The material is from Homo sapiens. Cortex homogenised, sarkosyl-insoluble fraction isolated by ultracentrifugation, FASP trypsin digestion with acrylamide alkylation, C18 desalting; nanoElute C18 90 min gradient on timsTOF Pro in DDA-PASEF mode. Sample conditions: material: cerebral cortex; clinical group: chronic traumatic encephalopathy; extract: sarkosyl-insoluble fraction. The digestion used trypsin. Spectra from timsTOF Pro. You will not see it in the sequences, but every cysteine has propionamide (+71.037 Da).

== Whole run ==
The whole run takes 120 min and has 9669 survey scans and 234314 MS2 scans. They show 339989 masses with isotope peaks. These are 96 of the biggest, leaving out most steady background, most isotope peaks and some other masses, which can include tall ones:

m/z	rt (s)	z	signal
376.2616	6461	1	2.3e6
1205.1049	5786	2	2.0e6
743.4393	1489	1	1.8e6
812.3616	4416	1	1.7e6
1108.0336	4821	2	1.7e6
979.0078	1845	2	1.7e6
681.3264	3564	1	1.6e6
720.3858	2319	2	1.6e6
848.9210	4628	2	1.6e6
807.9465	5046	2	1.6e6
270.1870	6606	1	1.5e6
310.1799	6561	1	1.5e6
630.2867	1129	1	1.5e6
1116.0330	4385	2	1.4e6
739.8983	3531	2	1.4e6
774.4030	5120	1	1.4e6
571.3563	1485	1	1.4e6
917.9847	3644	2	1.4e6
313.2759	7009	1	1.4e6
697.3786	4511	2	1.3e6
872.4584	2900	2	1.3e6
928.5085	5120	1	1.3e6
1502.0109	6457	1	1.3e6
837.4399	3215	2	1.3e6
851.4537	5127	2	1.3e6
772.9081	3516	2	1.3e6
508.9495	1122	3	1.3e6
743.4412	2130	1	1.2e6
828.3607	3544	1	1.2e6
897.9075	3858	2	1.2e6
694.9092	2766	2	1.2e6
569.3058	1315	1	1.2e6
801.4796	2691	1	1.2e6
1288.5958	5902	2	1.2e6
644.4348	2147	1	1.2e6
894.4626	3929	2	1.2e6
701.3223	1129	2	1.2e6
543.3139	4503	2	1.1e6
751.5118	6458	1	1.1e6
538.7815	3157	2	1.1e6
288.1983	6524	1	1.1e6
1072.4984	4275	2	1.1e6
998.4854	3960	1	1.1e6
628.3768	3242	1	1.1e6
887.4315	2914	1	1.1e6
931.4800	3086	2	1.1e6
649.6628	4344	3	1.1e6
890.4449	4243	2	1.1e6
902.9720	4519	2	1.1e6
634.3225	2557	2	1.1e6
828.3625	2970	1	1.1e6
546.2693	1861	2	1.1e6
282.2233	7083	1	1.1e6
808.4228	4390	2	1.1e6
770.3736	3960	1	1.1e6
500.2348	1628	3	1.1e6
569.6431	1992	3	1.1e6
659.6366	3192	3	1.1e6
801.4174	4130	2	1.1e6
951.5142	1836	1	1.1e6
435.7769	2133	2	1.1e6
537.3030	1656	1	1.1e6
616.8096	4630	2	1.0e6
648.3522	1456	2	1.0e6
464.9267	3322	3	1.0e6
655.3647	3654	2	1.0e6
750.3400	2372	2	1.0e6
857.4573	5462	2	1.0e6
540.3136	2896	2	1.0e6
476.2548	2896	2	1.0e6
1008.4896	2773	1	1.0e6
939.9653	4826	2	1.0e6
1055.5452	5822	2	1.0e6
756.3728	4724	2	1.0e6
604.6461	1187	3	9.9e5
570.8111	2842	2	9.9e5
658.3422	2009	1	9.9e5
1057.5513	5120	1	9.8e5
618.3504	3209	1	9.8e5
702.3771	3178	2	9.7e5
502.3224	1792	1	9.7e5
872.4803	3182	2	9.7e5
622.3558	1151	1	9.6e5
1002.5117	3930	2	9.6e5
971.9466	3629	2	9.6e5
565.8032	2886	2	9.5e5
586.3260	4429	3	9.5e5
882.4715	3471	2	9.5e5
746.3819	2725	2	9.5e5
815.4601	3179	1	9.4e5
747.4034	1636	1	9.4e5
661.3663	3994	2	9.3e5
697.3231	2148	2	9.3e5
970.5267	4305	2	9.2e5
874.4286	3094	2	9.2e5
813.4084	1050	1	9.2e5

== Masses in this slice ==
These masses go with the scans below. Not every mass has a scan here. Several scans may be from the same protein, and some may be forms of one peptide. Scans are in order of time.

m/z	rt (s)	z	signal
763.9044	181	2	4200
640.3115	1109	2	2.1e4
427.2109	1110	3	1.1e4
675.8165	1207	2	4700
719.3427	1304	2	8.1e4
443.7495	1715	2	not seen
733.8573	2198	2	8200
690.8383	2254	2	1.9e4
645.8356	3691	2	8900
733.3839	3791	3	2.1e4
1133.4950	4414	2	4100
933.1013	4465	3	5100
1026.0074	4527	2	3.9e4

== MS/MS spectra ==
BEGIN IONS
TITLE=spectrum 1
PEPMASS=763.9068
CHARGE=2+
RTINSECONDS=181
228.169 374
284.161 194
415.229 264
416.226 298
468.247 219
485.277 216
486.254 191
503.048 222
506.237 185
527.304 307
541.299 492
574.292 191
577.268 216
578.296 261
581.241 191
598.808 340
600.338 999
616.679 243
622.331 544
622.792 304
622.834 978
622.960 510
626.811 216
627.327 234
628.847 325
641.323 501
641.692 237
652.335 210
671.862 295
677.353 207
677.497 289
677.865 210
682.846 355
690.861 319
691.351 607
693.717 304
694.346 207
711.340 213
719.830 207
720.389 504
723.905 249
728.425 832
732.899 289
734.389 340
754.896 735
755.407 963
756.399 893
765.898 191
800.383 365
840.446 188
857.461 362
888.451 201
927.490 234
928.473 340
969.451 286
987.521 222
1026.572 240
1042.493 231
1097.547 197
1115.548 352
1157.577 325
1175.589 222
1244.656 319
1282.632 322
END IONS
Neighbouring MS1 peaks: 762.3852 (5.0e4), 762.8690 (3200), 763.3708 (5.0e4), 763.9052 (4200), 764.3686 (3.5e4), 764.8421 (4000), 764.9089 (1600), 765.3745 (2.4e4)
Fragment ions: 600.338 [y5], 728.425 [y6], 857.461 [y7], 1115.548 [y9], 622.331 [y10²⁺], 671.862 [y11²⁺], 720.389 [y12²⁺], 284.161 [b3], 541.299 [b5], 927.490 [b8], 641.323 [b11²⁺], 690.861 [b12²⁺], 228.169 [y2-H2O], 485.277 [y4-H2O], 486.254 [y4-NH3], 840.446 [y7-NH3], 1097.547 [y9-H2O], 652.335 [b6-H2O], 754.896 [precursor-H2O²⁺], 755.407 [precursor-NH3²⁺]
Likeliest peptide: SPVKEEEKPQEVK
Confidence: confident
From: Neurofilament heavy polypeptide (NEFH, P12036)

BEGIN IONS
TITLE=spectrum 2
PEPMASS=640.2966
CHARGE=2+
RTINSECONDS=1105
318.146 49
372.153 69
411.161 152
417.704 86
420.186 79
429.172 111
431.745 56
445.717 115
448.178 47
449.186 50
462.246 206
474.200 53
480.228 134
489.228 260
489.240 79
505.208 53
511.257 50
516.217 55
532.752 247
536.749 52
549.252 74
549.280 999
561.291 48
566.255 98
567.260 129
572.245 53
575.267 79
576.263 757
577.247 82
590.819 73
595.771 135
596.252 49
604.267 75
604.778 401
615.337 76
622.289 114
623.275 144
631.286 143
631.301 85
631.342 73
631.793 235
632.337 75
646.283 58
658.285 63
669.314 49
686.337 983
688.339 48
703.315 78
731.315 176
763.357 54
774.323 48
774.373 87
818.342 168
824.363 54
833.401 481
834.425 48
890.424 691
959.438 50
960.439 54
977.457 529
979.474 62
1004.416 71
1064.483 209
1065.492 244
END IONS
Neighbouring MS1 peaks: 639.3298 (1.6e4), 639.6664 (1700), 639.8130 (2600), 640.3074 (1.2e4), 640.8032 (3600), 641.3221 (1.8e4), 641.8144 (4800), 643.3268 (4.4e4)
Fragment ions: 462.246 [y3], 549.280 [y4], 686.337 [y5], 833.401 [y6], 890.424 [y7], 445.717 [y7²⁺], 977.457 [y8], 489.228 [y8²⁺], 1064.483 [y9], 532.752 [y9²⁺], 576.263 [y10²⁺], 604.778 [y11²⁺], 731.315 [b8], 818.342 [b9], 1004.416 [b10], 669.314 [y5-NH3], 959.438 [y8-H2O], 960.439 [y8-NH3], 480.228 [y8-H2O²⁺], 567.260 [y10-H2O²⁺], 595.771 [y11-H2O²⁺], 596.252 [y11-NH3²⁺], 372.153 [b5-H2O], 429.172 [b6-H2O], 703.315 [a8], 631.286 [precursor-H2O²⁺], 631.793 [precursor-NH3²⁺], 1065.492 [y9 M+1]
Likeliest peptide: AGSSSGFHSWTR
Confidence: confident
From: Neurofilament heavy polypeptide (NEFH, P12036)

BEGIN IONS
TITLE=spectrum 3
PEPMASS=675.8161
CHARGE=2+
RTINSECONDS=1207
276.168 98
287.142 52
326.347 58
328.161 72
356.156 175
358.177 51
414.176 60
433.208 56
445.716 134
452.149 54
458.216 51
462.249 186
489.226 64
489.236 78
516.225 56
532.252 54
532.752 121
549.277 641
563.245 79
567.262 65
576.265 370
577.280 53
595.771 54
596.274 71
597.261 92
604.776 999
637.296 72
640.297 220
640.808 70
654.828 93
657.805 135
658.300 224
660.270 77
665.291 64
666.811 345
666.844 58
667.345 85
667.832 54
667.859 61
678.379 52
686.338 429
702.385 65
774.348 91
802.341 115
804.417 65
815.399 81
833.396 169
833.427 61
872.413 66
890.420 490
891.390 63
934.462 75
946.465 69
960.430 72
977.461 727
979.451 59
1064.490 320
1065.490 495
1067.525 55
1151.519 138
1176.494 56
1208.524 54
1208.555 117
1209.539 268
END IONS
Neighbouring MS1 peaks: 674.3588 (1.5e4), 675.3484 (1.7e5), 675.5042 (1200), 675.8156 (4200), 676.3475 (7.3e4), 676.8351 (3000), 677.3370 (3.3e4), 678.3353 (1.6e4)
Relative to scan 2, this peptide measures about 71.04 Da heavier. The peaks in common include scan 2's y7, y7²⁺, y8, y8²⁺, y9, y9²⁺, y10²⁺ and y11²⁺. Moved by the same mass: that scan's b8 to 802.341 (b9 here).
Fragment ions: 276.168 [y2], 462.249 [y3], 549.277 [y4], 686.338 [y5], 833.396 [y6], 890.420 [y7], 445.716 [y7²⁺], 977.461 [y8], 489.236 [y8²⁺], 1064.490 [y9], 532.752 [y9²⁺], 1151.519 [y10], 576.265 [y10²⁺], 1208.555 [y11], 604.776 [y11²⁺], 640.297 [y12²⁺], 665.291 [b8], 802.341 [b9], 1176.494 [b12], 532.252 [y4-NH3], 815.399 [y6-H2O], 872.413 [y7-H2O], 960.430 [y8-NH3], 567.262 [y10-H2O²⁺], 595.771 [y11-H2O²⁺], 596.274 [y11-NH3²⁺], 356.156 [b5-H2O], 637.296 [a8], 774.348 [a9], 666.811 [precursor-H2O²⁺]
Likeliest peptide: AAGSSSGFHSWTR
Confidence: confident
From: Neurofilament heavy polypeptide (NEFH, P12036)

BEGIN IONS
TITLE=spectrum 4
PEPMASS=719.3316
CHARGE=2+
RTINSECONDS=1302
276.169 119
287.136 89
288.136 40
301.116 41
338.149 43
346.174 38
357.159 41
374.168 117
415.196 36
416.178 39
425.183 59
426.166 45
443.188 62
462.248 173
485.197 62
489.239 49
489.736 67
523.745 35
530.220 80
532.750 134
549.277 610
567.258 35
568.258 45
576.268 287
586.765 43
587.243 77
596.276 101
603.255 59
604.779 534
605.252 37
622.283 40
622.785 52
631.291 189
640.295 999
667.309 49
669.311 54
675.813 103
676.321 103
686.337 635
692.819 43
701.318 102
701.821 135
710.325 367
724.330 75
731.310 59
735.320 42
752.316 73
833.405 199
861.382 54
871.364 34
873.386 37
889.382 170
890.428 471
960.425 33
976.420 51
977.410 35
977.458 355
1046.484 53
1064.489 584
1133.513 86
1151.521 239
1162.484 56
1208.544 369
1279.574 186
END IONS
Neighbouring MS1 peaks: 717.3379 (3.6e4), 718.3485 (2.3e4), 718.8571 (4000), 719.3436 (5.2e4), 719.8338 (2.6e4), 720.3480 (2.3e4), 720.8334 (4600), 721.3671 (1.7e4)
Relative to scan 3, the neutral mass is about 87.03 Da heavier. Shared peaks include scan 3's y8²⁺, y9, y9²⁺, y10, y10²⁺, y11, y11²⁺ and y12²⁺. Moved by the same mass: that scan's b8 to 752.316 (b9 here), b9 to 889.382 (b10 here).
Fragment ions: 276.169 [y2], 462.248 [y3], 549.277 [y4], 686.337 [y5], 833.405 [y6], 890.428 [y7], 977.458 [y8], 489.239 [y8²⁺], 1064.489 [y9], 532.750 [y9²⁺], 1151.521 [y10], 576.268 [y10²⁺], 1208.544 [y11], 604.779 [y11²⁺], 1279.574 [y12], 640.295 [y12²⁺], 675.813 [y13²⁺], 287.136 [b4], 374.168 [b5], 605.252 [b8], 752.316 [b9], 889.382 [b10], 976.420 [b11], 1162.484 [b12], 669.311 [y5-NH3], 960.425 [y8-NH3], 1046.484 [y9-H2O], 523.745 [y9-H2O²⁺], 1133.513 [y10-H2O], 567.258 [y10-H2O²⁺], 631.291 [y12-H2O²⁺], 667.309 [y13-NH3²⁺], 443.188 [b6-H2O], 530.220 [b7-H2O], 587.243 [b8-H2O], 871.364 [b10-H2O], 346.174 [a5], 724.330 [a9], 861.382 [a10], 710.325 [precursor-H2O²⁺], 288.136 [WT internal], 676.321 [y13²⁺ M+1]
Likeliest peptide: SAAGSSSGFHSWTR
Confidence: confident
From: Neurofilament heavy polypeptide (NEFH, P12036)

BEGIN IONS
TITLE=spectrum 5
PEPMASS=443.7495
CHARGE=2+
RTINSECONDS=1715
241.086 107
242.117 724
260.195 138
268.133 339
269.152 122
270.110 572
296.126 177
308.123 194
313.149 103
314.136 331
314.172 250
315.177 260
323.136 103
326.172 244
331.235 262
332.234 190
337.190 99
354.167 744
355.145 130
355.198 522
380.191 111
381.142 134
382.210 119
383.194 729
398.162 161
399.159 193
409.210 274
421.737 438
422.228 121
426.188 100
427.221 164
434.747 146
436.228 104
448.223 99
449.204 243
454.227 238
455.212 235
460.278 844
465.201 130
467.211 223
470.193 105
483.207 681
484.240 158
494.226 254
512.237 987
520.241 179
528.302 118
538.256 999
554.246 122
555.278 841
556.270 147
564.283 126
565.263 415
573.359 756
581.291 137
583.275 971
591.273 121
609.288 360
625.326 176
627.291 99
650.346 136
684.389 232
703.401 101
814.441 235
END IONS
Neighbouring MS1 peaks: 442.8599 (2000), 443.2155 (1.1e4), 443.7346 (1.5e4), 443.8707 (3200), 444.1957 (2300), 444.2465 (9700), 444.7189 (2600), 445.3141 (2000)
Fragment ions: 260.195 [y2], 331.235 [y3], 460.278 [y4], 573.359 [y5], 684.389 [y6], 314.136 [b3], 427.221 [b4], 556.270 [b5], 627.291 [b6], 296.126 [b3-H2O], 409.210 [b4-H2O], 538.256 [b5-H2O], 609.288 [b6-H2O], 434.747 [precursor-H2O²⁺], 314.172 [LEA internal], 326.172 [TE(-h2o)L internal], 354.167 [E(-h2o)LE internal], 455.212 [TE(-h2o)LE internal]
Likeliest peptide: TTE(-h2o)LEALK
Confidence: doubtful
Alternative assignments: T(-h2o)TELEALK (doubtful); TT(-h2o)ELEALK (doubtful)
The site of the modification is ambiguous.
From: Neurofilament heavy polypeptide (NEFH, P12036)

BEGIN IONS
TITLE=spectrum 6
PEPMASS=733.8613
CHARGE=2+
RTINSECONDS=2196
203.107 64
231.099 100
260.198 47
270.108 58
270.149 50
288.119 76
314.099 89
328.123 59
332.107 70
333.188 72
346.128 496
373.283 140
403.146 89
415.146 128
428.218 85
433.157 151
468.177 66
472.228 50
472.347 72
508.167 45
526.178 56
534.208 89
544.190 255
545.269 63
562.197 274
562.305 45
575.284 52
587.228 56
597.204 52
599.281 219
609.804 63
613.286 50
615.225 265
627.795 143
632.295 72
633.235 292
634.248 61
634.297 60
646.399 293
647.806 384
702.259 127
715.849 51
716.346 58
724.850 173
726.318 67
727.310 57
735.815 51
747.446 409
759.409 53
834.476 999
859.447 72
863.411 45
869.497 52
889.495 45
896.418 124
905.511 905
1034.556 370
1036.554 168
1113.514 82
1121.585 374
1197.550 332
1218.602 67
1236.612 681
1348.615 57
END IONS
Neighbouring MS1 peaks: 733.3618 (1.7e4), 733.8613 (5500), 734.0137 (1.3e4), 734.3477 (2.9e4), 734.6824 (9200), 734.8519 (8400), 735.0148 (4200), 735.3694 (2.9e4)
Fragment ions: 260.198 [y2], 373.283 [y3], 472.347 [y4], 646.399 [y5], 747.446 [y6], 834.476 [y7], 905.511 [y8], 1034.556 [y9], 1121.585 [y10], 1236.612 [y11], 231.099 [b2], 346.128 [b3], 433.157 [b4], 562.197 [b5], 633.235 [b6], 1218.602 [y11-H2O], 609.804 [y11-H2O²⁺], 1348.615 [y12-NH3], 415.146 [b4-H2O], 544.190 [b5-H2O], 615.225 [b6-H2O], 702.259 [b7-H2O], 534.208 [a5], 724.850 [precursor-H2O²⁺], 270.108 [SEA-H2O internal], 288.119 [SEA internal], 314.099 [EDS-H2O internal], 332.107 [EDS internal], 403.146 [DSEA internal]
Likeliest peptide: TEDSEASTCVIIK
Confidence: confident
From: Prolyl endopeptidase-like (PREPL, Q4J6C6)

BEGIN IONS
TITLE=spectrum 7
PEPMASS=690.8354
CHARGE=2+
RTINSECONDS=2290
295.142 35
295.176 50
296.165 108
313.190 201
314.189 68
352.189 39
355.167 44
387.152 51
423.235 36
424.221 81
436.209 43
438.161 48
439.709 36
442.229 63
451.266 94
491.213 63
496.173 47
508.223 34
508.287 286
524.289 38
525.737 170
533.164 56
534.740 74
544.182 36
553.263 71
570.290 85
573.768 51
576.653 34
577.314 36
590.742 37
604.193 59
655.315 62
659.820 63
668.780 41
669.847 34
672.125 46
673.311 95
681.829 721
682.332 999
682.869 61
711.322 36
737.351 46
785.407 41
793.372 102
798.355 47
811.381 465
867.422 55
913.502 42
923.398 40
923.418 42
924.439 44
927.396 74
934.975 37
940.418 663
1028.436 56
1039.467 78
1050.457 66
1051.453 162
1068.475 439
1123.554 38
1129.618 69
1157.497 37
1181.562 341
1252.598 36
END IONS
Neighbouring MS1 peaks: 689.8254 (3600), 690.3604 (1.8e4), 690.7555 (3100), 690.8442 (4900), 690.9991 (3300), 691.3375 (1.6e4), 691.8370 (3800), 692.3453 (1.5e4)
Fragment ions: 451.266 [y3], 508.287 [y4], 682.332 [y5], 811.381 [y6], 940.418 [y7], 1068.475 [y8], 534.740 [y8²⁺], 1181.562 [y9], 1252.598 [y10], 313.190 [b3], 570.290 [b5], 793.372 [y6-H2O], 923.398 [y7-NH3], 1050.457 [y8-H2O], 1051.453 [y8-NH3], 525.737 [y8-H2O²⁺], 295.176 [b3-H2O], 423.235 [b4-H2O], 424.221 [b4-NH3], 553.263 [b5-NH3], 681.829 [precursor-H2O²⁺], 387.152 [QEE internal], 442.229 [ALQE internal], 508.223 [CGYL internal]
Likeliest peptide: QALQEECGYLR
Confidence: confident
From: Neurofilament heavy polypeptide (NEFH, P12036)

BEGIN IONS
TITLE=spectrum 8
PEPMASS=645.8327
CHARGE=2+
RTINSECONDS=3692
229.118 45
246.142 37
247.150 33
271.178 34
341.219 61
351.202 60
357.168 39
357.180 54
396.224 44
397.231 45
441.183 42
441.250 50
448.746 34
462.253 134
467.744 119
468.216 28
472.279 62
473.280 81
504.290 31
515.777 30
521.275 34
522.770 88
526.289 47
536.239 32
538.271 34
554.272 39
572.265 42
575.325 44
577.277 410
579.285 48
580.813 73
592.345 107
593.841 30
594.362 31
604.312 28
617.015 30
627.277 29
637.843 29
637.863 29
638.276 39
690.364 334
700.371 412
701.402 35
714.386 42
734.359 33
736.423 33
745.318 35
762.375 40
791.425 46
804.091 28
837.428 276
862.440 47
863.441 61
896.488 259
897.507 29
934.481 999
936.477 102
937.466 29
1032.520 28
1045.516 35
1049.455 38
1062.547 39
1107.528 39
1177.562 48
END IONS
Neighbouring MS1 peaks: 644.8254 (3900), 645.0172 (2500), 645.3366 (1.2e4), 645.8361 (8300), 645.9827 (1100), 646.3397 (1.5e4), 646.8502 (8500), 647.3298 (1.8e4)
Fragment ions: 462.253 [y3], 577.277 [y4], 690.364 [y5], 837.428 [y6], 934.481 [y7], 467.744 [y7²⁺], 1062.547 [y8], 1177.562 [y9], 229.118 [b2], 357.180 [b3], 714.386 [b6], 271.178 [y2-NH3], 1045.516 [y8-NH3], 522.770 [y8-H2O²⁺]
Likeliest peptide: LDQPFIDCIR
Confidence: confident
From: Prolyl endopeptidase-like (PREPL, Q4J6C6)

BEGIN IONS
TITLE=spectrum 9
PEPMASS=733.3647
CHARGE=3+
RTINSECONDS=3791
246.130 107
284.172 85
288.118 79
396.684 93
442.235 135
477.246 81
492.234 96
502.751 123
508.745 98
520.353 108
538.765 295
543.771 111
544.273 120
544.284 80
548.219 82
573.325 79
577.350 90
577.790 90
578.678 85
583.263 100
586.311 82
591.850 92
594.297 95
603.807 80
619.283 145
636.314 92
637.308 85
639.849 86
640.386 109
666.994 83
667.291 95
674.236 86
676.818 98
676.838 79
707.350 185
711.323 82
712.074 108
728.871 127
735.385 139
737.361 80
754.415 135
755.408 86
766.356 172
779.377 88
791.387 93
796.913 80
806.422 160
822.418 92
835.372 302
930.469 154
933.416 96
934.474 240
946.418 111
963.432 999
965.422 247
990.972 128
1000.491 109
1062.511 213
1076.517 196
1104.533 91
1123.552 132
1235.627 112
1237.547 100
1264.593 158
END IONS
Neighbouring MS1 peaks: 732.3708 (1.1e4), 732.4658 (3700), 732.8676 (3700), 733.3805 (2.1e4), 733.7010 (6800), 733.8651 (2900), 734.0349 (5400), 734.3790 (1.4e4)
Fragment ions: 637.308 [y4], 766.356 [y5], 835.372 [y6], 963.432 [y7], 1076.517 [y8], 538.765 [y8²⁺], 1264.593 [y10], 666.994 [y17³⁺], 442.235 [b4], 636.314 [b6], 707.350 [b7], 806.422 [b8], 934.474 [b9], 1235.627 [b12], 946.418 [y7-NH3], 737.361 [y12-H2O²⁺], 990.972 [y17-H2O²⁺], 619.283 [b6-NH3], 502.751 [b10-NH3²⁺], 1104.533 [b11-H2O]
Likeliest peptide: AQLEGHAVQSTLQS(-h2o)EEWFR
Confidence: fairly confident
From: Neurofilament heavy polypeptide (NEFH, P12036)

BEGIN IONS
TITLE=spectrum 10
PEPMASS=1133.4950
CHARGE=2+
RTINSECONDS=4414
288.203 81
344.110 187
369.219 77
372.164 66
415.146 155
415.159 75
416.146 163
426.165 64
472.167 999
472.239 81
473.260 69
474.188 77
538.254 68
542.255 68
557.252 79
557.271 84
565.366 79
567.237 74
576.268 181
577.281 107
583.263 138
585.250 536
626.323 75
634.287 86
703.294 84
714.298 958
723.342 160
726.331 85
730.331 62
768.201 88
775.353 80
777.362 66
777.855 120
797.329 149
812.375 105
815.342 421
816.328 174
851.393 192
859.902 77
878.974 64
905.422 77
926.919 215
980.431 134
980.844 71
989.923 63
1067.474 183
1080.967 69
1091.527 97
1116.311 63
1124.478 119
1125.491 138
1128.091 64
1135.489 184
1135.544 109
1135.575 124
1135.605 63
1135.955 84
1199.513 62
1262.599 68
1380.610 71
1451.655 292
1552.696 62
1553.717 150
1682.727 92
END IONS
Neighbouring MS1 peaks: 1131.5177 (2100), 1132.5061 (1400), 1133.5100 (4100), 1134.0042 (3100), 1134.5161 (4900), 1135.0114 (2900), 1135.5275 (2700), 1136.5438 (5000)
Fragment ions: 576.268 [y6], 723.342 [y7], 851.393 [y8], 980.431 [y9], 1067.474 [y10], 1451.655 [y13], 726.331 [y13²⁺], 1552.696 [y14], 344.110 [b3], 415.146 [b4], 472.167 [b5], 585.250 [b6], 714.298 [b7], 815.342 [b8], 1199.513 [b11], 567.237 [b6-H2O], 797.329 [b8-H2O], 557.252 [a6], 1124.478 [precursor-H2O²⁺]
Likeliest peptide: (ac)-ADDAGLETPLCSEQFGSGEAR
Confidence: confident
From: RUS family member 1 (RUSF1, Q96GQ5)

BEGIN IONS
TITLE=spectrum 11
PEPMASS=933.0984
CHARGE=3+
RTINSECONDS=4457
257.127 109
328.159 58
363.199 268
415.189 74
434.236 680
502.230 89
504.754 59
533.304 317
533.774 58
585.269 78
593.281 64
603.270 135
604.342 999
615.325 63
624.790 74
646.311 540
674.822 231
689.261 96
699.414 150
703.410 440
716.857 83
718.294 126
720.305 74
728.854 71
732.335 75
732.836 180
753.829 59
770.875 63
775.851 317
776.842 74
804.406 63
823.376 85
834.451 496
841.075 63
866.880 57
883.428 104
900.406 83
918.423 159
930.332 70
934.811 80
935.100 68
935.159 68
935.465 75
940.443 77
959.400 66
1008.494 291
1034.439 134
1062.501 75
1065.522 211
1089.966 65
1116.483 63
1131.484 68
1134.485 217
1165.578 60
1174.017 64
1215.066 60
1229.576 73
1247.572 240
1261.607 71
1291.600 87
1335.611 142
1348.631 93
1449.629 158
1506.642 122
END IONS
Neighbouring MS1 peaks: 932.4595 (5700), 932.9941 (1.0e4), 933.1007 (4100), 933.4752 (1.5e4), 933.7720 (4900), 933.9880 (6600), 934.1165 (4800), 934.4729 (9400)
Fragment ions: 363.199 [y3], 434.236 [y4], 533.304 [y5], 604.342 [y6], 703.410 [y7], 834.451 [y8], 1008.494 [y9], 504.754 [y9²⁺], 1065.522 [y10], 1291.600 [y12], 646.311 [y12²⁺], 1348.631 [y13], 674.822 [y13²⁺], 732.335 [y14²⁺], 775.851 [y15²⁺], 940.443 [y18²⁺], 257.127 [b4], 328.159 [b5], 415.189 [b6], 502.230 [b7], 603.270 [b8], 718.294 [b9], 918.423 [b11], 1134.485 [b13], 1247.572 [b14], 1449.629 [b16], 1506.642 [b17], 823.376 [y16-H2O²⁺], 585.269 [b8-H2O], 900.406 [b11-H2O], 1116.483 [b13-H2O], 1229.576 [b14-H2O]
Likeliest peptide: GAGAASSTDSLDTLSN(deam)GPEGCMVAVATSR
Confidence: confident
From: Neurofilament heavy polypeptide (NEFH, P12036)

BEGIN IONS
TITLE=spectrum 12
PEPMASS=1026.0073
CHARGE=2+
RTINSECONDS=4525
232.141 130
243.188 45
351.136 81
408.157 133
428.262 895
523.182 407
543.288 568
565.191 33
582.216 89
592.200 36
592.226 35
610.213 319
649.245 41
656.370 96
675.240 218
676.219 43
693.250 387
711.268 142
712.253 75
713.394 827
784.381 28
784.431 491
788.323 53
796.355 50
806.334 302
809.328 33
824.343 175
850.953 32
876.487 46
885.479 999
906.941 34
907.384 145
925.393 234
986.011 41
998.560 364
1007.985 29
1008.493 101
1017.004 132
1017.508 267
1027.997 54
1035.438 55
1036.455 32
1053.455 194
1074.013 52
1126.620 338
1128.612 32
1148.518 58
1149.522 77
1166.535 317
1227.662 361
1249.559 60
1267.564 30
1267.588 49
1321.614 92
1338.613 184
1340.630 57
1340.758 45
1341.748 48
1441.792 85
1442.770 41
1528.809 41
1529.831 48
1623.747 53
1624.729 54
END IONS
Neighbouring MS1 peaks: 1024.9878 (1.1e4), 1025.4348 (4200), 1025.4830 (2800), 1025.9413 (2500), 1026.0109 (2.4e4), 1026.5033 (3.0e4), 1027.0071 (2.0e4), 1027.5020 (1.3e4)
Fragment ions: 1053.455 [y9], 1166.535 [y10], 1267.588 [y11], 784.431 [b8], 885.479 [b9], 998.560 [b10], 1035.438 [y9-H2O], 1148.518 [y10-H2O], 1149.522 [y10-NH3], 1017.004 [precursor-H2O²⁺], 1017.508 [precursor-H2O²⁺ M+1]
Likeliest peptide: GMIPLKGSTLTSPCQDFGK
Confidence: doubtful
Alternative assignments: GAFWYRNCHRVNLMGR (doubtful)
The fragments do not clearly separate these candidates.
From: Pleckstrin (PLEK, P08567), if the peptide is right

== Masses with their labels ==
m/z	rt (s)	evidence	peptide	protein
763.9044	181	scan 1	SPVKEEEKPQEVK	NEFH
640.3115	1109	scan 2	AGSSSGFHSWTR	NEFH
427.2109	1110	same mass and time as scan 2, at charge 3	AGSSSGFHSWTR	NEFH
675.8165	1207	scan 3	AAGSSSGFHSWTR	NEFH
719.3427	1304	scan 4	SAAGSSSGFHSWTR	NEFH
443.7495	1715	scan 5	TTE(-h2o)LEALK (site uncertain)	NEFH
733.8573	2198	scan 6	TEDSEASTCVIIK	PREPL
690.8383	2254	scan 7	QALQEECGYLR	NEFH
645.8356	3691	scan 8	LDQPFIDCIR	PREPL
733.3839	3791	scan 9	AQLEGHAVQSTLQS(-h2o)EEWFR	NEFH
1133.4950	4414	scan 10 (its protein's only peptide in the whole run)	(ac)-ADDAGLETPLCSEQFGSGEAR	RUSF1 (rests on one peptide)
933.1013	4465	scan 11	GAGAASSTDSLDTLSN(deam)GPEGCMVAVATSR	NEFH
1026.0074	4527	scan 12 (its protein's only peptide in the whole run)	GMIPLKGSTLTSPCQDFGK (only a guess)	PLEK, if the peptide is right (rests on one peptide)

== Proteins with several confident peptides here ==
- Scans 1, 2, 3, 4, 5, 7, 9 and 11: 8 peptides of Neurofilament heavy polypeptide (NEFH, P12036). These scans cover residues 39-52, 67-95, 221-231, 276-294, 329-336 and 822-834 of its 1020 residues.
- Scans 6 and 8: 2 peptides of Prolyl endopeptidase-like (PREPL, Q4J6C6). These scans cover residues 153-162 and 176-188 of its 727 residues.